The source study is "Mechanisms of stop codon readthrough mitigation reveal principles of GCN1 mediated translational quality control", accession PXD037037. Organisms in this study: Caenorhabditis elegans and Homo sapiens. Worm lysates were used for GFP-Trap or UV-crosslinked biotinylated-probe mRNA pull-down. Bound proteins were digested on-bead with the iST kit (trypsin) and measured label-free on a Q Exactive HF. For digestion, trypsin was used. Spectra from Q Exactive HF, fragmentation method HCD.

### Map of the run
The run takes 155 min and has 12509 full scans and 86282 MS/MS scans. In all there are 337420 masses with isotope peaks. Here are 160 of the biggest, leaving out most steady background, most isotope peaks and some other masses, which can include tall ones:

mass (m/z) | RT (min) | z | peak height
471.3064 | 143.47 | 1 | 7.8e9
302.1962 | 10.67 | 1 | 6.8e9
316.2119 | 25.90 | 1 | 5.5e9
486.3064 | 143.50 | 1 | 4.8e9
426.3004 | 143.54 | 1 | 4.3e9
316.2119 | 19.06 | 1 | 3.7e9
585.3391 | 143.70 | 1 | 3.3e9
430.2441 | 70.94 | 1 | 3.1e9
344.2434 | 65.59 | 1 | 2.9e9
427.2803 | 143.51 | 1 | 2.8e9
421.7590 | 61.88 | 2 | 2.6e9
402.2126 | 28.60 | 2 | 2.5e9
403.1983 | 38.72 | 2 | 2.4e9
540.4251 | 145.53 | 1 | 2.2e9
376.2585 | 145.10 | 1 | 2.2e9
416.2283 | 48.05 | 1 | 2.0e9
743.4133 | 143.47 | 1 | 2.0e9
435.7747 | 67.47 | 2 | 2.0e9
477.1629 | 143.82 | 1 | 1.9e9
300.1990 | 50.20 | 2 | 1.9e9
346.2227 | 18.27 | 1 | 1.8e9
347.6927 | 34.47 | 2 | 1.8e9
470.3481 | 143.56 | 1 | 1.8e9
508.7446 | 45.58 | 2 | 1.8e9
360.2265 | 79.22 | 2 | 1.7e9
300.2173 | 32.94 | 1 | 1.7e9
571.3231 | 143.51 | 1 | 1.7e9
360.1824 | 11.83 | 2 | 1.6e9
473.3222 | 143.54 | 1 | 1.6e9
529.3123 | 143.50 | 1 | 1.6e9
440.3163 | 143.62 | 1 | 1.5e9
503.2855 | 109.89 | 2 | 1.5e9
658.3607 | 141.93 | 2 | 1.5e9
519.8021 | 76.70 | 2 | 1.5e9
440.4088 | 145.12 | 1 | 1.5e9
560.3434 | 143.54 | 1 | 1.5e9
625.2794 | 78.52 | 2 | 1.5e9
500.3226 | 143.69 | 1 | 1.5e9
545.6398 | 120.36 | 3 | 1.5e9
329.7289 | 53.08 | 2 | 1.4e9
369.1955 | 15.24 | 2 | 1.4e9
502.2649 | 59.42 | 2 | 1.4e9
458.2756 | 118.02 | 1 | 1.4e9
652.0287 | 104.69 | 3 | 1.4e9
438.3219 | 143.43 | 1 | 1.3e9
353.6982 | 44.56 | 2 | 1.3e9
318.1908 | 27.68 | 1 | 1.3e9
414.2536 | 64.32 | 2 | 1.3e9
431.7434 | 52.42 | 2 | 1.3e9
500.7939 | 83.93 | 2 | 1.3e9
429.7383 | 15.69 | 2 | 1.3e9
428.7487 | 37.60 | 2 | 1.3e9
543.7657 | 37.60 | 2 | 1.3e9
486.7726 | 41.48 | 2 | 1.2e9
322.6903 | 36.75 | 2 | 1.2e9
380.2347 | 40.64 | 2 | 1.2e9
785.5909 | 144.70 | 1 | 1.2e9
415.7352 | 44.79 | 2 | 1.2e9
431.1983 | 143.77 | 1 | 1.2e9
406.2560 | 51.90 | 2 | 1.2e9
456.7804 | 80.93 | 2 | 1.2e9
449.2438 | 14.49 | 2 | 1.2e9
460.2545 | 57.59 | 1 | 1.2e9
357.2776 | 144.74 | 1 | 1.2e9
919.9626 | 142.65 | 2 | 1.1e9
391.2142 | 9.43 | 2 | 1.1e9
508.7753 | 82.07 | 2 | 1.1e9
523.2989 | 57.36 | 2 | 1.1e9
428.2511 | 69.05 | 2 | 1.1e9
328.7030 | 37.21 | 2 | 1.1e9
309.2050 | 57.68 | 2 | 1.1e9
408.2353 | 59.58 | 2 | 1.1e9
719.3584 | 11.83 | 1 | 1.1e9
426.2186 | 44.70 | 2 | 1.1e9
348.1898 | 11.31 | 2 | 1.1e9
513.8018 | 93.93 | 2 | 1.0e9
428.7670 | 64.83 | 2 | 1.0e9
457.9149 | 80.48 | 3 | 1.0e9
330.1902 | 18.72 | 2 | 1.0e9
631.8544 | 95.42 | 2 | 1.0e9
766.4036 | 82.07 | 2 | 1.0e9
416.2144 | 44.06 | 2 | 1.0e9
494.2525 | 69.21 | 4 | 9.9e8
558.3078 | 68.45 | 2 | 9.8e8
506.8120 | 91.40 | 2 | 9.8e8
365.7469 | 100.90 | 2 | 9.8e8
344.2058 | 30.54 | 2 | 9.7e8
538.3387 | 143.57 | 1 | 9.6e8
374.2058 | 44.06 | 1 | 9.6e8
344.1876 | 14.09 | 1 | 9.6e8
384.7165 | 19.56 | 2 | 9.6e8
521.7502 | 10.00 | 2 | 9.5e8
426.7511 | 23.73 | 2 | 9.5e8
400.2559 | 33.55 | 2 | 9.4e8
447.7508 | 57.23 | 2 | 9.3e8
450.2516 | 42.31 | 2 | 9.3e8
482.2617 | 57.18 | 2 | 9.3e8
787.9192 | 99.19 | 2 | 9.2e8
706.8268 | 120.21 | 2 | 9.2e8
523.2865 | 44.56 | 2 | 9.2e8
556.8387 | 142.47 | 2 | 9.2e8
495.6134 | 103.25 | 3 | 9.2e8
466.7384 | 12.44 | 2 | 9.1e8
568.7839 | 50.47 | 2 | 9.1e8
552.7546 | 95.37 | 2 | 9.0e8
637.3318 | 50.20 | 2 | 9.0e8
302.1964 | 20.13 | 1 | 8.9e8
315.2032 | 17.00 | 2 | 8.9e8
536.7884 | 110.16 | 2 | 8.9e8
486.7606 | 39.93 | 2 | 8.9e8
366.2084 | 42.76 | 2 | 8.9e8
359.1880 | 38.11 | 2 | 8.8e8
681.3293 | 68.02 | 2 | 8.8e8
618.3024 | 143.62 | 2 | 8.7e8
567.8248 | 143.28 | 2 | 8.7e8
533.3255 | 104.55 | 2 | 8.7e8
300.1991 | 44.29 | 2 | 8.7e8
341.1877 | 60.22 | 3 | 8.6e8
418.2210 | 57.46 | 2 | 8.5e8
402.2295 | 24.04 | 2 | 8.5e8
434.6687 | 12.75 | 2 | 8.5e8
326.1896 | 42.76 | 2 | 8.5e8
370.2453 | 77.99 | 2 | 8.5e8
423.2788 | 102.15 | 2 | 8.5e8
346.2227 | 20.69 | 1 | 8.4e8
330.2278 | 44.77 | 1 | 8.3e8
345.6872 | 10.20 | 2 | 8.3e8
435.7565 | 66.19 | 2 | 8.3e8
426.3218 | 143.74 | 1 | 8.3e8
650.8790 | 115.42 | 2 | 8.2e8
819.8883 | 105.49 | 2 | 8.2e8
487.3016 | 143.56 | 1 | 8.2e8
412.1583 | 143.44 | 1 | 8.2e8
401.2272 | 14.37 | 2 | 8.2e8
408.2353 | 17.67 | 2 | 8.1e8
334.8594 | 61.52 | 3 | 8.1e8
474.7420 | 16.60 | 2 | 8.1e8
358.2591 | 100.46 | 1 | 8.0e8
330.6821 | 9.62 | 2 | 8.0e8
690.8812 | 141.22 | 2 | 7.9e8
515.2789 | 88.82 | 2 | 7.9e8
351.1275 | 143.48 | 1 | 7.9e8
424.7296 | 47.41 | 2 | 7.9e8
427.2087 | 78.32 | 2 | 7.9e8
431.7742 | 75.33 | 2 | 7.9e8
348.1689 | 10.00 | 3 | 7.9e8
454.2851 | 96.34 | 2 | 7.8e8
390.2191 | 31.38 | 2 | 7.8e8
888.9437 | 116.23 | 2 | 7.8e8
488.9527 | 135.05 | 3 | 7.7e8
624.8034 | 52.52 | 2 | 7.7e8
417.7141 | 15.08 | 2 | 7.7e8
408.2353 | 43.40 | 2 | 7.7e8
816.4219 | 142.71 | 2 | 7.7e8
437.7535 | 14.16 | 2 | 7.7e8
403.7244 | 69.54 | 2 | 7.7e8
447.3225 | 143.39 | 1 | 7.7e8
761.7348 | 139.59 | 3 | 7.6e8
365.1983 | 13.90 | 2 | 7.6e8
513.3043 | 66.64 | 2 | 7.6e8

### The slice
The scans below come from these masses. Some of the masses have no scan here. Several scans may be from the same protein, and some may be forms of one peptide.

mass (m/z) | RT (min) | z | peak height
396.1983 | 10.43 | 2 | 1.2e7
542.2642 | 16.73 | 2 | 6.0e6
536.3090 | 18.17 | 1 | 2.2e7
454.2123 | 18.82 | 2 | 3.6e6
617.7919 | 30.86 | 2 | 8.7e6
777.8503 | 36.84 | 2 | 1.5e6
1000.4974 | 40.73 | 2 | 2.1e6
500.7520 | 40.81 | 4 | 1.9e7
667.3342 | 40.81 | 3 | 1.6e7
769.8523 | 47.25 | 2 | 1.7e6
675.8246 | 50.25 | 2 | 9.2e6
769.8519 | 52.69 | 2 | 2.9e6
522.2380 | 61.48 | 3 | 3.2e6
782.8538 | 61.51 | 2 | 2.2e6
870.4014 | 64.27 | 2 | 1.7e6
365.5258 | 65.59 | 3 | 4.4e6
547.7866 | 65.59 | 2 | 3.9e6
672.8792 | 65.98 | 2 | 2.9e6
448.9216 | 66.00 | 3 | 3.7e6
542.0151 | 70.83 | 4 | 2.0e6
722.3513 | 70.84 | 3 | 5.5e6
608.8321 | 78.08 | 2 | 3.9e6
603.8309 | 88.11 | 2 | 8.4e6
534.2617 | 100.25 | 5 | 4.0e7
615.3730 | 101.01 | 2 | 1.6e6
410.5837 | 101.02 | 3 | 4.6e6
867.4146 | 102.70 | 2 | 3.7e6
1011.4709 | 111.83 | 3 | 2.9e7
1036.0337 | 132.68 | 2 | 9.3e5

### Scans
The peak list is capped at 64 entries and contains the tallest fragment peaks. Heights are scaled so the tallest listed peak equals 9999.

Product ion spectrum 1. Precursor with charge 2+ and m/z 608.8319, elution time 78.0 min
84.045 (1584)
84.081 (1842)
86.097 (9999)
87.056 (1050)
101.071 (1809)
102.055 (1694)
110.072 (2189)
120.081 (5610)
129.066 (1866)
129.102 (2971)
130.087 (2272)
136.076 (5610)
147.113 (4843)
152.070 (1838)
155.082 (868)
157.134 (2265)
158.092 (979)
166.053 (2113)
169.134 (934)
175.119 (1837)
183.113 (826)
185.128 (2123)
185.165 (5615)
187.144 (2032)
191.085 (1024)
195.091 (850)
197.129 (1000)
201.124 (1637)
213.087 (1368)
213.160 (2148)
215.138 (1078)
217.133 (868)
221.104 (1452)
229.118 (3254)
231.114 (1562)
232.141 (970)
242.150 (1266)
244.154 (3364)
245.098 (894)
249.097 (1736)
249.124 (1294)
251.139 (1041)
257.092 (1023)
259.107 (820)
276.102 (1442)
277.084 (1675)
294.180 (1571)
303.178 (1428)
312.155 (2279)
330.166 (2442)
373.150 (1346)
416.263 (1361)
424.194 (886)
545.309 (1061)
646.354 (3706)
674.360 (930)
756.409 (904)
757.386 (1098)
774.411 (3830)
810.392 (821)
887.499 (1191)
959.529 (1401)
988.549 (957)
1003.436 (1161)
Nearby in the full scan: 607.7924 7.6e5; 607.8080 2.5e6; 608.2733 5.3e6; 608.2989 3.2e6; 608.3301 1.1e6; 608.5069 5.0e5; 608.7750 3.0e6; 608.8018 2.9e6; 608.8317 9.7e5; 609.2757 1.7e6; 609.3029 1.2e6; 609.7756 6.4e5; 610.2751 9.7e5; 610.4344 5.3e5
Proposed peptides:
1. LDTLQTEIAGR (prob. 99%)
Source protein: Spectrin beta chain (sma-1, G5EFW3)
Peaks accounted for: 84.045 (imm E-H2O); 86.097 (imm L/I); 101.071 (imm Q); 102.055 (imm E); 158.092 (y1-NH3); 175.119 (y1); 201.124 (a2); 229.118 (b2); 232.141 (y2); 242.150 (int(IAG)); 303.178 (y3); 312.155 (b3-H2O); 330.166 (b3); 416.263 (y4); 545.309 (y5); 646.354 (y6); 756.409 (y7-H2O); 757.386 (y7-NH3); 774.411 (y7); 887.499 (y8); 988.549 (y9)

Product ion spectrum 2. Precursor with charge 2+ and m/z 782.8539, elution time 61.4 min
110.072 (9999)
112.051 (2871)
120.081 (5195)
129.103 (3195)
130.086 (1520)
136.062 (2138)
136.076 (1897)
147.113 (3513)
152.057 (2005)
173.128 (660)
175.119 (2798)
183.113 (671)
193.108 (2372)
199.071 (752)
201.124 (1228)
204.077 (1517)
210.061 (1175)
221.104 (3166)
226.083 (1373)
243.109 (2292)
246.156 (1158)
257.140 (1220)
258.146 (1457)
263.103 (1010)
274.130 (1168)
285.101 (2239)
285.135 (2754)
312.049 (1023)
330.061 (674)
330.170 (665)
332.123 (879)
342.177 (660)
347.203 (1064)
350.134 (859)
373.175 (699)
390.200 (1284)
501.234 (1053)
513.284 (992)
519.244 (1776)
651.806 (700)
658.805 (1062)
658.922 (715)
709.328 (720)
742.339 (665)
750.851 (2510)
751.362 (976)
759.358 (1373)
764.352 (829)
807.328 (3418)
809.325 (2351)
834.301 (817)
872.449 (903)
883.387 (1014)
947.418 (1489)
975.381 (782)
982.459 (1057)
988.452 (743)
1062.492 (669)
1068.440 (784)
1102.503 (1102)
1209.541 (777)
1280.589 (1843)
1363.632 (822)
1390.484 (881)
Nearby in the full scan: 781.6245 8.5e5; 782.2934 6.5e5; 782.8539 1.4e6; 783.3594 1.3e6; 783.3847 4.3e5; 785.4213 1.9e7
Proposed peptides:
1. HM(ox)AFDSELVENEK (prob. 99%)
Source protein: Spectrin beta chain (sma-1, G5EFW3)
Peaks accounted for: 110.072 (imm H); 120.081 (imm F); 129.103 (y1-H2O); 130.086 (y1-NH3); 147.113 (y1); 221.104 (b2-CH4SO); 258.146 (y2-H2O); 285.101 (b2); 332.123 (int(FDS-H2O)); 350.134 (int(FDS)); 373.175 (y3-NH3); 390.200 (y3); 501.234 (y4-H2O); 519.244 (y4); 750.851 (p-CH4SO²⁺); 834.301 (b7); 883.387 (b8-CH4SO); 982.459 (b9-CH4SO); 1062.492 (y9); 1209.541 (y10); 1280.589 (y11); 1363.632 (y12-CH4SO)

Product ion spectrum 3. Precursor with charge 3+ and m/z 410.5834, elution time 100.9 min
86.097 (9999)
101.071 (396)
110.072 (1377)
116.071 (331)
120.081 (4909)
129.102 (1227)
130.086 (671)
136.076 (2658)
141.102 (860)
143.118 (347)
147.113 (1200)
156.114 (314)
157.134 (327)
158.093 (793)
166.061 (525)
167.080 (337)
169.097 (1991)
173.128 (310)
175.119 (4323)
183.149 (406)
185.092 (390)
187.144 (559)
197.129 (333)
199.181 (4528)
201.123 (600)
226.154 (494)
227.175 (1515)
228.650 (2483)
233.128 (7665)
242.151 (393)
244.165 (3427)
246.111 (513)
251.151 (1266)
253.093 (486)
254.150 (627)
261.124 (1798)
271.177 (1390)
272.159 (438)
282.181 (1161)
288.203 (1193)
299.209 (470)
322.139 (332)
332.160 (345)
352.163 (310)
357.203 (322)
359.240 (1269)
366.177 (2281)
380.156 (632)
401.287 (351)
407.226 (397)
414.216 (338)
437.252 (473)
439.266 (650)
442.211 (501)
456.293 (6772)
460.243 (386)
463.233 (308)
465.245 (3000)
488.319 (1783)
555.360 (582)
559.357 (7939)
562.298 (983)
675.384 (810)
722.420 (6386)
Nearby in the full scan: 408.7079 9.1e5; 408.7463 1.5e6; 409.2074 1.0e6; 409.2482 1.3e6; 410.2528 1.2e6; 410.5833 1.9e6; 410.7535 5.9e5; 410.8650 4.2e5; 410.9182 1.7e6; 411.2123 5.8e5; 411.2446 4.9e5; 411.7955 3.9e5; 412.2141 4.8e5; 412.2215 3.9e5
Proposed peptides:
1. LHDVPIVPALR (prob. 99%)
Source protein: GTP exchange factor for ARFs 1 (grp-1, P34512)
Peaks accounted for: 86.097 (imm L/I); 110.072 (imm H); 141.102 (int(PA-CO)); 158.093 (y1-NH3); 169.097 (int(PA)); 175.119 (y1); 197.129 (int(VP)); 228.650 (y4²⁺); 233.128 (b4²⁺); 251.151 (b2); 253.093 (int(HD)); 271.177 (y2-NH3); 282.181 (int(PAL)); 288.203 (y2); 352.163 (int(HDV)); 359.240 (y3); 366.177 (b3); 437.252 (a4); 439.266 (y4-NH3); 456.293 (y4); 465.245 (b4); 555.360 (y5); 562.298 (b5); 675.384 (b6)

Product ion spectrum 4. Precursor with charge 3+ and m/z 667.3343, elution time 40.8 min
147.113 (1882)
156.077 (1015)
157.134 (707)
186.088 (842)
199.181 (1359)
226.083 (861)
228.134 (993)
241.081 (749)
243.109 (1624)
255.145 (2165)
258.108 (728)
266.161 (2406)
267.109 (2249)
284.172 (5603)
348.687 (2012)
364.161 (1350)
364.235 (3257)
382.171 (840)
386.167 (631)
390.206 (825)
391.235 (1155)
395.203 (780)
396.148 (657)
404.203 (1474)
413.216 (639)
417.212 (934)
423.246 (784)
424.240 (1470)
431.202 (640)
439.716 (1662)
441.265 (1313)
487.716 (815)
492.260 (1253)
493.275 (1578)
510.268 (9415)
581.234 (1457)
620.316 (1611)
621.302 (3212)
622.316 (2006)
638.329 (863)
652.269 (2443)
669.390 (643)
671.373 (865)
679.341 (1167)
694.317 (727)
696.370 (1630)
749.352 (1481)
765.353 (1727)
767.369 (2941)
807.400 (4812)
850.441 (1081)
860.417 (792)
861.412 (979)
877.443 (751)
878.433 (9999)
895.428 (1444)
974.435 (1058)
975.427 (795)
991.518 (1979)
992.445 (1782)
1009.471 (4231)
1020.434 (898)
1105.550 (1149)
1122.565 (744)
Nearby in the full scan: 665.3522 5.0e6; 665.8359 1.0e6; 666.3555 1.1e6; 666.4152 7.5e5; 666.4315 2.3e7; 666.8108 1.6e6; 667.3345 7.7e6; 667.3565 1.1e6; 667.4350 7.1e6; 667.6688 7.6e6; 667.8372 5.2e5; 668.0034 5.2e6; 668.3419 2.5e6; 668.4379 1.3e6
Proposed peptides:
1. LLHEEGQALNQEQPEHK (prob. 99%)
Source protein: Spectrin beta chain (sma-1, G5EFW3)
Peaks accounted for: 147.113 (y1); 186.088 (int(GQ)); 199.181 (a2); 228.134 (int(LN)); 243.109 (int(NQ)); 258.108 (int(QE)); 266.161 (y2-H2O); 267.109 (int(HE)); 284.172 (y2); 364.161 (int(PEH)); 364.235 (b3); 386.167 (int(QEQ)); 395.203 (y3-H2O); 404.203 (b7²⁺); 413.216 (y3); 431.202 (b8-NH3²⁺); 439.716 (b8²⁺); 492.260 (y4-H2O); 493.275 (b4); 510.268 (y4); 620.316 (y5-H2O); 621.302 (y5-NH3); 622.316 (b5); 638.329 (y5); 679.341 (b6); 749.352 (y6-H2O); 767.369 (y6); 807.400 (b7); 850.441 (a8); 860.417 (b8-H2O); 861.412 (b8-NH3); 878.433 (b8); 895.428 (y7); 991.518 (b9); 992.445 (y8-NH3); 1009.471 (y8); 1105.550 (b10); 1122.565 (y9)

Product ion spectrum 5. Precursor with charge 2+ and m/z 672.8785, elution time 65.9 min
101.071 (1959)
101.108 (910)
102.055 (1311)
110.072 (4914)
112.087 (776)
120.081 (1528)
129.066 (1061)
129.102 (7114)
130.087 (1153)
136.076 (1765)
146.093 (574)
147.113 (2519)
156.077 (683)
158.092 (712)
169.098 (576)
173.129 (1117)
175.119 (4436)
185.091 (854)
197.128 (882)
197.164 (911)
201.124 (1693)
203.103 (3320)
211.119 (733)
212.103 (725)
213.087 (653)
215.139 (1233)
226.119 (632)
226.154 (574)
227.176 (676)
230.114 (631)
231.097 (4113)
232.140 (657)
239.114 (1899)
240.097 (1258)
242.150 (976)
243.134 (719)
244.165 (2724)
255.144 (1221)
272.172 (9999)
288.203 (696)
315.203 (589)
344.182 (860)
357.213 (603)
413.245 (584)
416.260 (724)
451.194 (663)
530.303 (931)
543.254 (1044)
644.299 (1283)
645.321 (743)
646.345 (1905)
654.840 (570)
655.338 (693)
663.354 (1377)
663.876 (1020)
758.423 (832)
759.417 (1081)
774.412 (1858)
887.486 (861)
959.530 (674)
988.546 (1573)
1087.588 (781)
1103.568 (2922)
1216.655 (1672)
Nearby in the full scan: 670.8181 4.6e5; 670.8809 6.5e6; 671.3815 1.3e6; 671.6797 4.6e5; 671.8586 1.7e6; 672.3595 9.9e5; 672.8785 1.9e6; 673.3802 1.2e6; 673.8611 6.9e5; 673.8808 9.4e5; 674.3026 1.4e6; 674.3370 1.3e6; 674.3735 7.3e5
Against scan 1, this peptide measures about 128.09 Da heavier. Recurring here: scan 1's y1, y2, y4, y6, y7, y8 and y9. Moved by the same mass: that scan's b2 to 357.213 (b3 here).
Proposed peptides:
1. KLDTLQTEIAGR (prob. 99%)
Source protein: Spectrin beta chain (sma-1, G5EFW3)
Peaks accounted for: 101.071 (imm Q); 101.108 (a1); 102.055 (imm E); 112.087 (imm R-NH3); 158.092 (y1-NH3); 175.119 (y1); 232.140 (y2); 242.150 (int(IAG)); 344.182 (int(TEI)); 357.213 (b3); 416.260 (y4); 646.345 (y6); 663.876 (p-H2O²⁺); 774.412 (y7); 887.486 (y8); 988.546 (y9); 1103.568 (y10); 1216.655 (y11)

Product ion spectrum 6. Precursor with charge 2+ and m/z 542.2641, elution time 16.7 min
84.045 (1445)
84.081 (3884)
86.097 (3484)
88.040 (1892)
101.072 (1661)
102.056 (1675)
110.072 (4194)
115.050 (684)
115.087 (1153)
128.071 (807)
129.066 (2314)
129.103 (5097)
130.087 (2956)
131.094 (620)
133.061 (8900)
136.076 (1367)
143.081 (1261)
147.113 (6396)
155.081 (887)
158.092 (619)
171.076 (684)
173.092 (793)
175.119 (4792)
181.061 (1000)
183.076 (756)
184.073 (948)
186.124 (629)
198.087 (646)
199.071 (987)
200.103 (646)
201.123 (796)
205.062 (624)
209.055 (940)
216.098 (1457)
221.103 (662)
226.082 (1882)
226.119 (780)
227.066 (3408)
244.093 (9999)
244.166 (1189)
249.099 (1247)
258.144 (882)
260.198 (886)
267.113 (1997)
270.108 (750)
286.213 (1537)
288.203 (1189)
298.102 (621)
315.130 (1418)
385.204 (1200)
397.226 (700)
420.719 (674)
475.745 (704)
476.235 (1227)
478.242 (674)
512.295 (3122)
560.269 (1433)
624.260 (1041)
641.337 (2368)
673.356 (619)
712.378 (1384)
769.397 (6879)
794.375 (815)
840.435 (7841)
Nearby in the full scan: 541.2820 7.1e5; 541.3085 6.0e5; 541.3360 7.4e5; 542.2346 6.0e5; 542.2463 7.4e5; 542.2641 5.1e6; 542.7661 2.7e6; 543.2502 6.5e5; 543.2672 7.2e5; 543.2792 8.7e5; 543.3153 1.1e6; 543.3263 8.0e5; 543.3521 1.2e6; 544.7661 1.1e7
Proposed peptides:
1. DQAGAESHLR (prob. 99%)
Source protein: Spectrin beta chain (sma-1, G5EFW3)
Peaks accounted for: 84.045 (imm E-H2O); 86.097 (imm L/I); 88.040 (a1); 101.072 (imm Q); 102.056 (imm E); 110.072 (imm H); 129.066 (int(AG)); 158.092 (y1-NH3); 175.119 (y1); 200.103 (int(QA)); 216.098 (a2); 226.082 (b2-H2O); 227.066 (b2-NH3); 244.093 (b2); 288.203 (y2); 298.102 (b3-NH3); 315.130 (b3); 385.204 (y7²⁺); 420.719 (y8²⁺); 475.745 (y9-H2O²⁺); 476.235 (y9-NH3²⁺); 512.295 (y4); 641.337 (y5); 712.378 (y6); 769.397 (y7); 840.435 (y8)

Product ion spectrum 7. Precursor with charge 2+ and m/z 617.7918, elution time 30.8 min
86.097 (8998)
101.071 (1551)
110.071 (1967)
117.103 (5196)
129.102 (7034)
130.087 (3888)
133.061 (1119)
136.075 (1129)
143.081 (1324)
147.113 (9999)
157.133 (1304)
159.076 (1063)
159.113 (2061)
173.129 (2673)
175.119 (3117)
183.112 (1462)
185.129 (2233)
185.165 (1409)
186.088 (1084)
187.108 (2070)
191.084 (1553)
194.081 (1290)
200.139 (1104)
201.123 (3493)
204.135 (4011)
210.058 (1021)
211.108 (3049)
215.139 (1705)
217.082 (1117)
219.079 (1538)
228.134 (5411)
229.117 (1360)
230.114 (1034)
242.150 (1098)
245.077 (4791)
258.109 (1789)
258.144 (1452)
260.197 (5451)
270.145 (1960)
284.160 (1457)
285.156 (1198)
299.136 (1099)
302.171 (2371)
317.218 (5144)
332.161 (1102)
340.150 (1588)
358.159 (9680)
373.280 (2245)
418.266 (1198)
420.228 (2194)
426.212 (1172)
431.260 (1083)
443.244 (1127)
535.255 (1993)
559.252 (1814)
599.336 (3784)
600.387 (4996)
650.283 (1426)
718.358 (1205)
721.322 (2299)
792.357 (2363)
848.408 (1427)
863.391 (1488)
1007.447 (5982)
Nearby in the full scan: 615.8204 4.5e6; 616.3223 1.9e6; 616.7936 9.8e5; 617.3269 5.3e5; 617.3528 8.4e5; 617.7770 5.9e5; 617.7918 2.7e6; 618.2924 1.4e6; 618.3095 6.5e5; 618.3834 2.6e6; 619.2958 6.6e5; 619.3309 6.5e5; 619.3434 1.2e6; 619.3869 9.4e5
Proposed peptides:
1. VQGSAAADDC(cam)LK (prob. 99%)
Source protein: Spectrin beta chain (sma-1, G5EFW3)
Peaks accounted for: 86.097 (imm L/I); 101.071 (imm Q); 129.102 (y1-H2O); 130.087 (y1-NH3); 147.113 (y1); 200.139 (a2); 211.108 (b2-NH3); 228.134 (b2); 230.114 (int(SAA)); 258.109 (int(AAD)); 260.197 (y2); 285.156 (b3); 420.228 (y3); 535.255 (y4); 559.252 (y11-H2O²⁺); 650.283 (y5); 721.322 (y6); 792.357 (y7); 863.391 (y8); 1007.447 (y10)

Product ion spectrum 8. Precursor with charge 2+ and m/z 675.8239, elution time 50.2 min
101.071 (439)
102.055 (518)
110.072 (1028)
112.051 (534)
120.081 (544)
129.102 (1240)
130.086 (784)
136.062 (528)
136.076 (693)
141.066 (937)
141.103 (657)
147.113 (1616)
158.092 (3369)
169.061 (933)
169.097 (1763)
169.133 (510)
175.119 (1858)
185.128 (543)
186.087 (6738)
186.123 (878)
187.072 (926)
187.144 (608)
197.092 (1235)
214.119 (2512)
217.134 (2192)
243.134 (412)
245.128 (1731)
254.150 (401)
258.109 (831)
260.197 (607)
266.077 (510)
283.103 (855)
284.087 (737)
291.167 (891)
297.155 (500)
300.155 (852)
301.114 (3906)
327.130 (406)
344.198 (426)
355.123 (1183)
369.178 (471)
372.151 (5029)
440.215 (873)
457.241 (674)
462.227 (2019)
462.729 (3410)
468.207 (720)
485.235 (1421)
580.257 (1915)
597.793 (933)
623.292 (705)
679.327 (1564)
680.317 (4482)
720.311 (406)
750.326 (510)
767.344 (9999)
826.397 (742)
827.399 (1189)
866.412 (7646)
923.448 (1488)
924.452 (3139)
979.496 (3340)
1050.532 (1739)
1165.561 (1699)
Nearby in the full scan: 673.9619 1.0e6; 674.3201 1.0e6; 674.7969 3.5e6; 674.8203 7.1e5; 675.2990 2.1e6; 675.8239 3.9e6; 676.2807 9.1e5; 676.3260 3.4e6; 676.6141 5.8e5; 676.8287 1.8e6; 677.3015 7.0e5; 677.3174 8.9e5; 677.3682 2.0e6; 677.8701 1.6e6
Proposed peptides:
1. NADALVSGGNNYR (prob. 99%)
Source protein: Spectrin beta chain (sma-1, G5EFW3)
Peaks accounted for: 136.076 (imm Y); 158.092 (a2); 169.061 (b2-NH3); 175.119 (y1); 185.128 (int(AL)); 186.087 (b2); 187.072 (int(AD)); 258.109 (int(ADA)); 283.103 (b3-H2O); 284.087 (b3-NH3); 300.155 (int(DAL)); 301.114 (b3); 355.123 (b4-NH3); 372.151 (b4); 457.241 (a5); 468.207 (b5-NH3); 485.235 (b5); 623.292 (y5); 680.317 (y6); 767.344 (y7); 866.412 (y8); 979.496 (y9); 1050.532 (y10); 1165.561 (y11)

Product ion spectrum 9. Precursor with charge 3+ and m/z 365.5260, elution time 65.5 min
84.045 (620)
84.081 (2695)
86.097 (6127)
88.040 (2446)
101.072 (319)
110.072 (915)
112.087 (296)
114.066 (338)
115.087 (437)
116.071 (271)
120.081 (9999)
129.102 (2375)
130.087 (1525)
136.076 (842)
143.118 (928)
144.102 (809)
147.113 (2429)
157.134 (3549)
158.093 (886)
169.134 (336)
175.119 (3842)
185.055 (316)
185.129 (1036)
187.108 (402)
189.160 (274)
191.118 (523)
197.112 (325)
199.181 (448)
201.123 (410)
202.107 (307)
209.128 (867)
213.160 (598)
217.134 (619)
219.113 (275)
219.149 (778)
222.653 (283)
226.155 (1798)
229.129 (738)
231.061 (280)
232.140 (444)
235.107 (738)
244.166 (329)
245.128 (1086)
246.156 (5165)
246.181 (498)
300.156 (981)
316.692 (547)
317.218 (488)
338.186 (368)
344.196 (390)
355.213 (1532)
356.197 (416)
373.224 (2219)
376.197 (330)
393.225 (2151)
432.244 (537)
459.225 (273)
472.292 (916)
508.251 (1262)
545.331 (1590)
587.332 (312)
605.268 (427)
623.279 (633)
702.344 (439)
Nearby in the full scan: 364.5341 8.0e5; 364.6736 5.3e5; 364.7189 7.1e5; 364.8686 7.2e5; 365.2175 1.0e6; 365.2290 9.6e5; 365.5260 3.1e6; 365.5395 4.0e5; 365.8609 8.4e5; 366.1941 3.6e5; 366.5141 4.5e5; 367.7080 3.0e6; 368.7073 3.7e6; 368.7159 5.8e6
Proposed peptides:
1. KPFVDDFAR (prob. 99%)
Source protein: Spectrin beta chain (sma-1, G5EFW3)
Peaks accounted for: 84.081 (imm K-NH3); 88.040 (imm D); 112.087 (imm R-NH3); 120.081 (imm F); 158.093 (y1-NH3); 175.119 (y1); 191.118 (int(FA-CO)); 209.128 (b2-NH3); 217.134 (int(PF-CO)); 219.113 (int(FA)); 226.155 (b2); 229.129 (y2-NH3); 231.061 (int(DD)); 245.128 (int(PF)); 246.156 (y2); 344.196 (int(PFV)); 355.213 (b3-H2O); 356.197 (b3-NH3); 373.224 (b3); 376.197 (y3-NH3); 393.225 (y3); 459.225 (int(PFVD)); 472.292 (b4); 508.251 (y4); 605.268 (y5-H2O); 623.279 (y5); 702.344 (b6)

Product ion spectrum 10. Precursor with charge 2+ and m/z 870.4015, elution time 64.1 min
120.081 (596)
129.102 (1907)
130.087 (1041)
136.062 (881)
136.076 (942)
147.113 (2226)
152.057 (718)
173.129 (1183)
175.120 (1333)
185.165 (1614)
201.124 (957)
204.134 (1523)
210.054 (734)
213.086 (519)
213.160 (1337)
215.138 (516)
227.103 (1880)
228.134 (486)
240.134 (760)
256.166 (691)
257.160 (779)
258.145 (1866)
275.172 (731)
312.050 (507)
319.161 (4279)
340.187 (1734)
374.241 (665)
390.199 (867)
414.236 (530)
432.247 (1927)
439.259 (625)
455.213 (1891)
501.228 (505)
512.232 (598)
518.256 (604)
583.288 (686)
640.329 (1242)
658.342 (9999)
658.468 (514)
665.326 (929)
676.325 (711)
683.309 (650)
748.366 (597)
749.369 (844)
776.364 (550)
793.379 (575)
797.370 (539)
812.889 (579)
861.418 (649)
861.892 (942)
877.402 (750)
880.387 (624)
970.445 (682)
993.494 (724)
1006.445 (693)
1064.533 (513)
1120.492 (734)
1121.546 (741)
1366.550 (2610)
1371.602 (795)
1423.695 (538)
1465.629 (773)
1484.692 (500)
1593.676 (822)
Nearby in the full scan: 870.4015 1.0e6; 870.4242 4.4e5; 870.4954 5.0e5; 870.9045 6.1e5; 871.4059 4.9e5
Proposed peptides:
1. DRAELYEENMDVQK (prob. 99%)
Source protein: Spectrin beta chain (sma-1, G5EFW3)
Peaks accounted for: 129.102 (y1-H2O); 130.087 (y1-NH3); 136.076 (imm Y); 147.113 (y1); 257.160 (y2-H2O); 258.145 (y2-NH3); 275.172 (y2); 374.241 (y3); 748.366 (b6); 812.889 (y13²⁺); 861.892 (p-NH3²⁺); 877.402 (b7); 1006.445 (b8); 1120.492 (b9); 1366.550 (b11); 1465.629 (b12); 1593.676 (b13)

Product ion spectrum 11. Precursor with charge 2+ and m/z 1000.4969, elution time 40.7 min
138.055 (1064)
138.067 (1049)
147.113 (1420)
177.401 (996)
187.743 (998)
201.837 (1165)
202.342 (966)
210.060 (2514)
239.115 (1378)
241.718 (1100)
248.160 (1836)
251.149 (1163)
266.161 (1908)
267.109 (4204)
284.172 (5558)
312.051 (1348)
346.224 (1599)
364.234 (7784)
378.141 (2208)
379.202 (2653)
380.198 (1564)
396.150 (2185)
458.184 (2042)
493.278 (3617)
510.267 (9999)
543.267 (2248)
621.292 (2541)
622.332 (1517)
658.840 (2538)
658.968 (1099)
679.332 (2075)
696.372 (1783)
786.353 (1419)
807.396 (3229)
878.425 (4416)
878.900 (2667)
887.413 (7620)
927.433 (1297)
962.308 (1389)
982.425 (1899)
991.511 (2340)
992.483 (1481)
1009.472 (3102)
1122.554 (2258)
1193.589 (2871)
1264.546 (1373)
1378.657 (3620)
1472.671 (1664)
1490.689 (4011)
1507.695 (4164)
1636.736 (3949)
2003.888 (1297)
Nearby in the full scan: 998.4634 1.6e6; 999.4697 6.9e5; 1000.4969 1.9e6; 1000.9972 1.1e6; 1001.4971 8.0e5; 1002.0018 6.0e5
Same neutral mass as scan 4, at another charge and at about the same time. The peaks in common include scan 4's b7, b8, b9, y1, y2, y4, y8 and y9.
Proposed peptides:
1. LLHEEGQALNQEQPEHK (prob. 99%)
Source protein: Spectrin beta chain (sma-1, G5EFW3)
Peaks accounted for: 147.113 (y1); 239.115 (int(HE-CO)); 251.149 (int(LH)); 266.161 (y2-H2O); 267.109 (int(HE)); 284.172 (y2); 346.224 (b3-H2O); 364.234 (b3); 378.141 (int(HEE-H2O)); 396.150 (int(HEE)); 493.278 (b4); 510.267 (y4); 621.292 (y5-NH3); 679.332 (b6); 807.396 (b7); 878.425 (b8); 878.900 (y15-NH3²⁺); 887.413 (y15²⁺); 927.433 (b16²⁺); 991.511 (b9); 1009.472 (y8); 1122.554 (y9); 1193.589 (y10); 1378.657 (y12); 1490.689 (y13-NH3); 1507.695 (y13); 1636.736 (y14)

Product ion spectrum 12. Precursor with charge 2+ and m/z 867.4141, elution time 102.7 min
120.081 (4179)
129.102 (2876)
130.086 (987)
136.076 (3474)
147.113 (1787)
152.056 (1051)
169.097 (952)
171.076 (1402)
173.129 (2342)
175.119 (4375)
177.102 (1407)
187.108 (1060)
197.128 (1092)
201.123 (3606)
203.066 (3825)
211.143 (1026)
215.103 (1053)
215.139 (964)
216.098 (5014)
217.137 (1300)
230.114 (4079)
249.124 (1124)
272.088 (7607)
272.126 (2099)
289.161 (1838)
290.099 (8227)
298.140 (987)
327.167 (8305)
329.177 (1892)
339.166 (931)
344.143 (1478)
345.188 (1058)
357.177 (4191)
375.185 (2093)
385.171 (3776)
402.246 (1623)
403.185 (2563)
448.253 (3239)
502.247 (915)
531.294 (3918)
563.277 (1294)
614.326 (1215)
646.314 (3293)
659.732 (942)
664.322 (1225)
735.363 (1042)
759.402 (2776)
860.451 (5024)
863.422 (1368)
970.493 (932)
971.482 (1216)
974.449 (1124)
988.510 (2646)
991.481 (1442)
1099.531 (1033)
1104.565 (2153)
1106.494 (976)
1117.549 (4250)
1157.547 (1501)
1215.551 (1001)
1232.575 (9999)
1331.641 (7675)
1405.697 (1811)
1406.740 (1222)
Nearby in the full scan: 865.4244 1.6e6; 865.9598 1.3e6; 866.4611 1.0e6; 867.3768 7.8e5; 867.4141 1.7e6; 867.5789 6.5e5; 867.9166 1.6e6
Proposed peptides:
1. SDSIVDEQTLDEINR (prob. 99%)
Source protein: Spectrin beta chain (sma-1, G5EFW3)
Peaks accounted for: 173.129 (int(SI-CO)); 175.119 (y1); 187.108 (int(VD-CO)); 197.128 (int(TL-H2O)); 201.123 (int(SI)); 203.066 (b2); 215.103 (int(VD)); 215.139 (int(TL)); 230.114 (int(QT)); 272.088 (b3-H2O); 289.161 (y2); 290.099 (b3); 339.166 (int(EIN-H2O)); 344.143 (int(VDE)); 357.177 (int(EIN)); 375.185 (a4); 385.171 (b4-H2O); 402.246 (y3); 403.185 (b4); 502.247 (b5); 531.294 (y4); 646.314 (y5); 759.402 (y6); 860.451 (y7); 970.493 (y8-H2O); 971.482 (y8-NH3); 988.510 (y8); 1099.531 (y9-H2O); 1117.549 (y9); 1215.551 (y10-NH3); 1232.575 (y10); 1331.641 (y11)

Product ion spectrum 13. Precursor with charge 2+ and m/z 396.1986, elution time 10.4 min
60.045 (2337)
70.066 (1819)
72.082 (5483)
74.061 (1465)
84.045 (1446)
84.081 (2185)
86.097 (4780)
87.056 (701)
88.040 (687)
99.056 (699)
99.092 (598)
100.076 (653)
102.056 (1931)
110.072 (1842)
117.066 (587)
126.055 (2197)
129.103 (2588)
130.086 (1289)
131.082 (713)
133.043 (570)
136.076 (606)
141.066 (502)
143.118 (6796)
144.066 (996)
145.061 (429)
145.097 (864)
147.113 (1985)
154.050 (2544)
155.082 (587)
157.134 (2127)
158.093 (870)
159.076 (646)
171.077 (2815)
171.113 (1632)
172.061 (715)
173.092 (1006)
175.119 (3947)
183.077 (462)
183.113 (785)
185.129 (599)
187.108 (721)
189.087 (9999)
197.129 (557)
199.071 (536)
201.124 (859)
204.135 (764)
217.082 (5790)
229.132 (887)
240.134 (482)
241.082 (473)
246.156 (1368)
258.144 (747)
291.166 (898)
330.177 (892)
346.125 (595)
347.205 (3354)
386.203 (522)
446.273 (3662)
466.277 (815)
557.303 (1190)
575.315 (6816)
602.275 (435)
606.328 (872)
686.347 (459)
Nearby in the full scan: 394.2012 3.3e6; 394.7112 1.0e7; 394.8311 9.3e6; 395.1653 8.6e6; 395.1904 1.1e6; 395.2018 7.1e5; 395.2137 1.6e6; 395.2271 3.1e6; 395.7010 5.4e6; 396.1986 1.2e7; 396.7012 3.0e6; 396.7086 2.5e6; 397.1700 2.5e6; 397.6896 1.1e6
Proposed peptides:
1. SEEVTAR (prob. 99%)
Source protein: Spectrin beta chain (sma-1, G5EFW3)
Peaks accounted for: 60.045 (a1); 72.082 (imm V); 74.061 (imm T); 84.045 (imm E-H2O); 102.056 (imm E); 145.097 (int(TA-CO)); 155.082 (int(TA-H2O)); 158.093 (y1-NH3); 173.092 (int(TA)); 175.119 (y1); 183.113 (int(VT-H2O)); 189.087 (a2); 199.071 (b2-H2O); 201.124 (int(VT)); 217.082 (b2); 229.132 (y2-NH3); 246.156 (y2); 330.177 (y3-NH3); 346.125 (b3); 347.205 (y3); 446.273 (y4); 557.303 (y5-H2O); 575.315 (y5); 686.347 (y6-H2O)

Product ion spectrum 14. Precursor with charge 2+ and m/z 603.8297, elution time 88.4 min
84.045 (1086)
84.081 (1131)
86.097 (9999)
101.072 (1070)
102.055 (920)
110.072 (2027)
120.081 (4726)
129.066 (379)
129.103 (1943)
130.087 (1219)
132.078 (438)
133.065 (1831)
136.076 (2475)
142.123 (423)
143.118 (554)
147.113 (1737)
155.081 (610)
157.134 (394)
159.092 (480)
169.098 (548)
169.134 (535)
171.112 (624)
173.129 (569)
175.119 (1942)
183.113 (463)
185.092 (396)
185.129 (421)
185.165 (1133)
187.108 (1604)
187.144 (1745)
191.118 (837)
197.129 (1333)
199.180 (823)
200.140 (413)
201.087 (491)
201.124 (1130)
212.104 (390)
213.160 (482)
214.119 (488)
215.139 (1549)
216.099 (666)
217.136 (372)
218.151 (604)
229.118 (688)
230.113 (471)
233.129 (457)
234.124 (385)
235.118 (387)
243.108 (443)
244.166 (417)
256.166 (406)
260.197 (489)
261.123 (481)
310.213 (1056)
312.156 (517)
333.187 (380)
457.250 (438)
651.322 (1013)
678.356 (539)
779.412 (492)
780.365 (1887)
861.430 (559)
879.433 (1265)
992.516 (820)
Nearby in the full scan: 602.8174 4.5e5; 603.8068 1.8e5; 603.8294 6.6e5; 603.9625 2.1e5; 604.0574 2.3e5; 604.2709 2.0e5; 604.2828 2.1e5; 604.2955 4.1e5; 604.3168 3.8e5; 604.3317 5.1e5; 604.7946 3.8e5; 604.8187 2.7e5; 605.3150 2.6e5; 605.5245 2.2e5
Proposed peptides:
1. LTLVEQNFSR (prob. 99%)
Source protein: Spectrin beta chain (sma-1, G5EFW3)
Peaks accounted for: 84.045 (imm E-H2O); 86.097 (imm L/I); 101.072 (imm Q); 102.055 (imm E); 120.081 (imm F); 175.119 (y1); 185.165 (int(LV-CO)); 187.144 (a2); 197.129 (b2-H2O); 201.124 (int(VE-CO)); 213.160 (int(LV)); 215.139 (b2); 229.118 (int(VE)); 243.108 (int(QN)); 310.213 (b3-H2O); 651.322 (y5); 780.365 (y6); 861.430 (y7-H2O); 879.433 (y7); 992.516 (y8)

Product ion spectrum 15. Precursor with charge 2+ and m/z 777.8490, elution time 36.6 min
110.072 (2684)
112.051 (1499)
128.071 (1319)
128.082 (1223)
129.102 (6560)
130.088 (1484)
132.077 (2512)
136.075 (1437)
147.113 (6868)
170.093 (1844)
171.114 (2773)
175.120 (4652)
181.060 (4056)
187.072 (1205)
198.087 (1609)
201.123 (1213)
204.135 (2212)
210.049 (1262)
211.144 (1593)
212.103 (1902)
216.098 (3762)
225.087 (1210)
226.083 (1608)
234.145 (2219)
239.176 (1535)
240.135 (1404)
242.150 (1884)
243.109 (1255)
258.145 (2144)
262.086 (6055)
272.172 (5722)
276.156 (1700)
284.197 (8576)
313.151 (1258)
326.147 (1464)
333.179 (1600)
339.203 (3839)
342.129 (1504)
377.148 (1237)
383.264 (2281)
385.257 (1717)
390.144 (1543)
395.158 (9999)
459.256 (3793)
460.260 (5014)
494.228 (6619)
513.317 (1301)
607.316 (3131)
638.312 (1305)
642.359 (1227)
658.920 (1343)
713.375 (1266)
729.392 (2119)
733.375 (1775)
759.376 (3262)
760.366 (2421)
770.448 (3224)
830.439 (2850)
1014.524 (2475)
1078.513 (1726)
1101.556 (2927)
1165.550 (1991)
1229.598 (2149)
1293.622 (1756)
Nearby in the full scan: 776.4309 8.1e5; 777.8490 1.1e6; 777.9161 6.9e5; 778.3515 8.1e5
Proposed peptides:
1. NM(ox)QSTM(ox)TSEQLPR (prob. 99%)
Source protein: Spectrin beta chain (sma-1, G5EFW3)
Peaks accounted for: 175.120 (y1); 198.087 (b2-CH4SO); 262.086 (b2); 272.172 (y2); 326.147 (b3-CH4SO); 339.203 (int(QLP)); 385.257 (y3); 390.144 (b3); 513.317 (y4); 638.312 (y11-H2O²⁺); 642.359 (y5); 729.392 (y6); 830.439 (y7); 1014.524 (y9-CH4SO); 1078.513 (y9); 1101.556 (y10-CH4SO); 1165.550 (y10); 1293.622 (y11)

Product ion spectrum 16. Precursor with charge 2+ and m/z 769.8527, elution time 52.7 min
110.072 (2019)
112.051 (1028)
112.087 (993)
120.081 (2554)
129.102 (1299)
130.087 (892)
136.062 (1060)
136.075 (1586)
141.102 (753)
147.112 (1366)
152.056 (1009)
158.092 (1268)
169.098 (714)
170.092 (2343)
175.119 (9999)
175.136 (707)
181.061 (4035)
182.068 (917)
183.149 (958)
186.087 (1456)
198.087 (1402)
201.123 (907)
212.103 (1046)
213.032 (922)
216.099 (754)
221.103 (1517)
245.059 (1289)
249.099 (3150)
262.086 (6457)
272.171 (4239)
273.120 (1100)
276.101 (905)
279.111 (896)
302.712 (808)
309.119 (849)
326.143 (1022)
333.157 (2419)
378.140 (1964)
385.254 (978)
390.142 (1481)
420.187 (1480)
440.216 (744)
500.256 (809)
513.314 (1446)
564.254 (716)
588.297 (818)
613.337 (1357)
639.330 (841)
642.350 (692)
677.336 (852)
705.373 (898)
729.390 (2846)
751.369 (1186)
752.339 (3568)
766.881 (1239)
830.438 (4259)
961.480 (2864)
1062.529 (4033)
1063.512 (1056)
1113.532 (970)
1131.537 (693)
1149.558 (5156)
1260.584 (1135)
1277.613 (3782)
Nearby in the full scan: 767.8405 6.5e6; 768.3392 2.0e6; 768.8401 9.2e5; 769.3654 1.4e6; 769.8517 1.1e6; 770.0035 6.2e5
Relative to scan 15, this peptide measures about 15.99 Da lighter. The peaks in common include that scan's b3, y1, y2, y3, y4, y5, y6 and y7. Shifted by that mass: that scan's y9 to 1062.529, y10 to 1149.558, y11 to 1277.613.
Proposed peptides:
1. NM(ox)QSTMTSEQLPR (prob. 99%)
Source protein: Spectrin beta chain (sma-1, G5EFW3)
Peaks accounted for: 112.087 (imm R-NH3); 158.092 (y1-NH3); 175.119 (y1); 198.087 (b2-CH4SO); 216.099 (int(QS)); 245.059 (b2-NH3); 262.086 (b2); 272.171 (y2); 276.101 (int(M(ox)Q)); 326.143 (b3-CH4SO); 385.254 (y3); 390.142 (b3); 513.314 (y4); 642.350 (y5); 729.390 (y6); 830.438 (y7); 961.480 (y8); 1062.529 (y9); 1131.537 (y10-H2O); 1149.558 (y10); 1260.584 (y11-NH3); 1277.613 (y11)

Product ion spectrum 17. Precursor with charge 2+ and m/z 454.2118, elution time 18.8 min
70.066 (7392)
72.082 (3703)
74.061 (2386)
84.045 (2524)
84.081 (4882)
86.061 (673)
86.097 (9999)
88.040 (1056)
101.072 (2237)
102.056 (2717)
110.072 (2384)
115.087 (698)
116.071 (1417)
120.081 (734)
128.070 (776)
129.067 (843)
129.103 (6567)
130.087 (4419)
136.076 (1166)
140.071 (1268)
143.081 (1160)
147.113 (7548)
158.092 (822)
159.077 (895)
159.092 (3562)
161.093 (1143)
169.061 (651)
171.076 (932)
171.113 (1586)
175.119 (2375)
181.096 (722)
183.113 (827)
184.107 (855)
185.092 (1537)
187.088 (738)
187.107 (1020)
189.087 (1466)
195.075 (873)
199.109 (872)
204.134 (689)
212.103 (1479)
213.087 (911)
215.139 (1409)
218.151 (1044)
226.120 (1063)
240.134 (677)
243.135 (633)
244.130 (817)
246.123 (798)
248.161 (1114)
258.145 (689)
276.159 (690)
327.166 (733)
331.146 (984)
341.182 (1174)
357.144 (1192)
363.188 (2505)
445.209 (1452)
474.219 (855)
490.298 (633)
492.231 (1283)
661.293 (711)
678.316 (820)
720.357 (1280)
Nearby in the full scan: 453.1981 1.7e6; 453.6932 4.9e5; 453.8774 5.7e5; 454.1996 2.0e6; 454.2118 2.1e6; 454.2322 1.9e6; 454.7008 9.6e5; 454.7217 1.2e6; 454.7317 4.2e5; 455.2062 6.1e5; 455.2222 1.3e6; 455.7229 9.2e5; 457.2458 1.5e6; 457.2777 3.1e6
Proposed peptides:
1. QTWESEK (prob. 99%)
Source protein: Spectrin beta chain (sma-1, G5EFW3)
Peaks accounted for: 74.061 (imm T); 84.045 (imm E-H2O); 84.081 (imm K-NH3); 101.072 (a1); 102.056 (imm E); 129.103 (y1-H2O); 130.087 (y1-NH3); 147.113 (y1); 159.092 (imm W); 212.103 (b2-H2O); 213.087 (b2-NH3); 258.145 (y2-H2O); 276.159 (y2); 331.146 (y5-NH3²⁺); 363.188 (y3); 445.209 (p-H2O²⁺); 474.219 (y4-H2O); 492.231 (y4); 661.293 (y5-NH3); 678.316 (y5)

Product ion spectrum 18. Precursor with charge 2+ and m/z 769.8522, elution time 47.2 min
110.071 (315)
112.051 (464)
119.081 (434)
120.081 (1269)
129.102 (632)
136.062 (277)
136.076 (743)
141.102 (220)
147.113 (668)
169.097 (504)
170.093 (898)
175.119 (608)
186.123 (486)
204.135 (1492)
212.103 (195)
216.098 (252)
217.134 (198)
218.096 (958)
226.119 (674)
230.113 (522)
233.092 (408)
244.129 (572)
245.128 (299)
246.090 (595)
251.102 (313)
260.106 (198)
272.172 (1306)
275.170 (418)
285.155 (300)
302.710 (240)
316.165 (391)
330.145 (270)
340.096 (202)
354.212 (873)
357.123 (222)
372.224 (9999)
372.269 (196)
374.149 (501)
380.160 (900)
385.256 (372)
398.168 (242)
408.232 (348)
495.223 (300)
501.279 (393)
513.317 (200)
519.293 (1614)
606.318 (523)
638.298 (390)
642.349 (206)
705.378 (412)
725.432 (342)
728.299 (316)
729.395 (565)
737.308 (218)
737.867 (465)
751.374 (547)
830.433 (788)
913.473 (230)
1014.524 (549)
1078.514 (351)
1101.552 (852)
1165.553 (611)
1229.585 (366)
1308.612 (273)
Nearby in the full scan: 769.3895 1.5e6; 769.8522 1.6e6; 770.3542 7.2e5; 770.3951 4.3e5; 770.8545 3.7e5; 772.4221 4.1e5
The same precursor as scan 16, but 5 min earlier. A modification may sit on another residue here, which would move the fragments between the two sites. Shared peaks include scan 16's y1, y2, y3, y4, y5, y6 and y7.
Proposed peptides:
1. NMQSTM(ox)TSEQLPR (prob. 99%)
Source protein: Spectrin beta chain (sma-1, G5EFW3)
Peaks accounted for: 175.119 (y1); 218.096 (a2); 246.090 (b2); 272.172 (y2); 357.123 (b3-NH3); 374.149 (b3); 385.256 (y3); 513.317 (y4); 638.298 (y11-H2O²⁺); 642.349 (y5); 729.395 (y6); 830.433 (y7); 913.473 (y8-CH4SO); 1014.524 (y9-CH4SO); 1078.514 (y9); 1101.552 (y10-CH4SO); 1165.553 (y10)

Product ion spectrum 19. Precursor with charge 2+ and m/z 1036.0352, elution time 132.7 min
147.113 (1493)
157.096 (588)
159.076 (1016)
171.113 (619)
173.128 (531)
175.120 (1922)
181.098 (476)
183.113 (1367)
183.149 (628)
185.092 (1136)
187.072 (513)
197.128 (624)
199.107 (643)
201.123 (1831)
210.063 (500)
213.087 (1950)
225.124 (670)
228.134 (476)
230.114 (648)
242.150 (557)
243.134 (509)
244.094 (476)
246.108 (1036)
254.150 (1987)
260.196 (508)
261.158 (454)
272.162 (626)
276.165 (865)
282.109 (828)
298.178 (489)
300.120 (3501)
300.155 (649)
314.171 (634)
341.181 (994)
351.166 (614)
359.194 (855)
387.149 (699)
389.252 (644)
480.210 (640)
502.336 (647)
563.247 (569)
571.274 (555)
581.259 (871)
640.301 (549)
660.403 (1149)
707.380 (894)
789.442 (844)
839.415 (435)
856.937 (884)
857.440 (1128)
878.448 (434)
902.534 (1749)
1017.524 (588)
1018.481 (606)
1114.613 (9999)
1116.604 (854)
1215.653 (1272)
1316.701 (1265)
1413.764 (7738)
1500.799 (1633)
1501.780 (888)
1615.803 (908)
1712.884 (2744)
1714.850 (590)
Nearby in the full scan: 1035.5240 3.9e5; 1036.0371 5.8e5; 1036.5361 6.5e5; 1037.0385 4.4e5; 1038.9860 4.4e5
Proposed peptides:
1. ISASPDSPTTPDIESALLTR (prob. 99%)
Source protein: sn-1-specific diacylglycerol lipase (dagl-2, H2KY93)
Peaks accounted for: 157.096 (int(SP-CO)); 159.076 (int(SA)); 171.113 (int(PT-CO)); 173.128 (a2); 175.120 (y1); 181.098 (int(PT-H2O)); 183.113 (b2-H2O); 185.092 (int(SP)); 199.107 (int(PT)); 201.123 (b2); 213.087 (int(PD)); 225.124 (int(IE-H2O)); 243.134 (int(IE)); 246.108 (int(SAS)); 254.150 (b3-H2O); 272.162 (b3); 276.165 (y2); 282.109 (int(SPD-H2O)); 300.120 (int(SPD)); 300.155 (int(PTT)); 341.181 (b4-H2O); 359.194 (b4); 387.149 (int(SPDS)); 389.252 (y3); 502.336 (y4); 571.274 (b6); 640.301 (b7-H2O); 660.403 (y6); 707.380 (y13²⁺); 789.442 (y7); 856.937 (y16²⁺); 857.440 (y16²⁺ isotope); 902.534 (y8); 1114.613 (y10); 1215.653 (y11); 1316.701 (y12); 1413.764 (y13); 1500.799 (y14); 1615.803 (y15); 1712.884 (y16)

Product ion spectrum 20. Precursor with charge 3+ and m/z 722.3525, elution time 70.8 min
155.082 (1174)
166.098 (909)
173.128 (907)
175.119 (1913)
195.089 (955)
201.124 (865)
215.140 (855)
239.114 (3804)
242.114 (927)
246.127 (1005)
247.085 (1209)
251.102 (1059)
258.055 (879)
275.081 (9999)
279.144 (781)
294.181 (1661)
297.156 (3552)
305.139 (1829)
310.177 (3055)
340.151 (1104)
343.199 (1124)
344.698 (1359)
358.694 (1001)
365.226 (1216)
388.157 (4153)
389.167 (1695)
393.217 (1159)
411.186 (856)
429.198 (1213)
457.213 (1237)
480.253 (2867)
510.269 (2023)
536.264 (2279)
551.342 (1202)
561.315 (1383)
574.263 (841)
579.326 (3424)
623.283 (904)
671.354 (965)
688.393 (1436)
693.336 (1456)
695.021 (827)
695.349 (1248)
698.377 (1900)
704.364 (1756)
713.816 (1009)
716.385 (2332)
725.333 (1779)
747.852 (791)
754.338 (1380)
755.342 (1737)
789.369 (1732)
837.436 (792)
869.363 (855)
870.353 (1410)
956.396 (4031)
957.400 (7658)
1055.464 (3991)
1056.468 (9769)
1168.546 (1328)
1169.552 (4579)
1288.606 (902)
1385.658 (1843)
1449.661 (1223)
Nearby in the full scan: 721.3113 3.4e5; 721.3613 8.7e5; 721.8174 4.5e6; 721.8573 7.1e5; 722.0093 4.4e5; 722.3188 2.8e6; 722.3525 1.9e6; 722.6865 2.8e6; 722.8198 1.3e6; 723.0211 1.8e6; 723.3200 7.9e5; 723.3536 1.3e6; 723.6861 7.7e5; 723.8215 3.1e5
Proposed peptides:
1. HTIQVHPGSSGYTETLM(ox)YK (prob. 90%)
Source protein: Spectrin beta chain (sma-1, G5EFW3)
Peaks accounted for: 239.114 (b2); 242.114 (int(PGS)); 310.177 (y2); 343.199 (int(TIQ)); 358.694 (b6²⁺); 457.213 (y3); 480.253 (b4); 561.315 (b5-H2O); 579.326 (b5); 688.393 (a6); 693.336 (y13-CH4SO²⁺); 698.377 (b6-H2O); 716.385 (b6); 725.333 (y13²⁺); 747.852 (b14²⁺); 789.369 (b15-H2O²⁺); 837.436 (y7-CH4SO); 1288.606 (y12-CH4SO); 1385.658 (y13-CH4SO); 1449.661 (y13)
Another precursor seems to contribute: NC(cam)IVSDEDTFSR (2+), giving 175.119 (y1); 275.081 (b2); 510.269 (y4); 574.263 (b5); 754.338 (y6); 869.363 (y7); 956.396 (y8); 1055.464 (y9); 1168.546 (y10)

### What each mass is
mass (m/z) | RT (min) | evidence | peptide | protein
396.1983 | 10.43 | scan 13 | SEEVTAR | sma-1
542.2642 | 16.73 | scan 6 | DQAGAESHLR | sma-1
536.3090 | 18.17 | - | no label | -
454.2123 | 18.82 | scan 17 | QTWESEK | sma-1
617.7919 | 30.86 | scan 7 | VQGSAAADDC(cam)LK | sma-1
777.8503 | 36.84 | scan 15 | NM(ox)QSTM(ox)TSEQLPR | sma-1
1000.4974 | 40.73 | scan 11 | LLHEEGQALNQEQPEHK | sma-1
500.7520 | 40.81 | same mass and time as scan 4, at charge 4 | LLHEEGQALNQEQPEHK | sma-1
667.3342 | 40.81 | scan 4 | LLHEEGQALNQEQPEHK | sma-1
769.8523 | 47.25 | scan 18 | NMQSTM(ox)TSEQLPR | sma-1
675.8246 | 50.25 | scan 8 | NADALVSGGNNYR | sma-1
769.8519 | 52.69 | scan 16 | NM(ox)QSTMTSEQLPR | sma-1
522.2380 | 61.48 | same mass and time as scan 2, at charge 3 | HM(ox)AFDSELVENEK | sma-1
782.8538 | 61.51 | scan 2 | HM(ox)AFDSELVENEK | sma-1
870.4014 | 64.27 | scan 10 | DRAELYEENMDVQK | sma-1
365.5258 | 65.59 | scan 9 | KPFVDDFAR | sma-1
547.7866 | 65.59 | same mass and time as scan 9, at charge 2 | KPFVDDFAR | sma-1
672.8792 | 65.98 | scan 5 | KLDTLQTEIAGR | sma-1
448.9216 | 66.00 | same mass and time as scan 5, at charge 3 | KLDTLQTEIAGR | sma-1
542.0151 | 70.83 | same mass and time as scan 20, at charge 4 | HTIQVHPGSSGYTETLM(ox)YK | sma-1
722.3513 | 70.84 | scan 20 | HTIQVHPGSSGYTETLM(ox)YK | sma-1
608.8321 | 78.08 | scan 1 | LDTLQTEIAGR | sma-1
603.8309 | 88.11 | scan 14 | LTLVEQNFSR | sma-1
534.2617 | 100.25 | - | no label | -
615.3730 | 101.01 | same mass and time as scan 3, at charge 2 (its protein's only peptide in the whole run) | LHDVPIVPALR | grp-1 (rests on one peptide)
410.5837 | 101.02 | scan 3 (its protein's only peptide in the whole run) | LHDVPIVPALR | grp-1 (rests on one peptide)
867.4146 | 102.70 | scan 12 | SDSIVDEQTLDEINR | sma-1
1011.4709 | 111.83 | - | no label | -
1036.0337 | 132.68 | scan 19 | ISASPDSPTTPDIESALLTR | dagl-2

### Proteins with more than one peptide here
- Scans 1, 2, 4, 5, 6, 7, 8, 9, 10, 11, 12, 13, 14, 15, 16, 17, 18 and 20: 15 peptides of Spectrin beta chain (sma-1, G5EFW3). These scans cover residues 2454-2468, 2677-2693, 2712-2718, 2787-2799, 2806-2812, 2872-2884, 2977-2988, 3004-3015, 3179-3188, 3488-3500, 3523-3531, 3567-3580, 3639-3648 and 4065-4083 of its 4166 residues.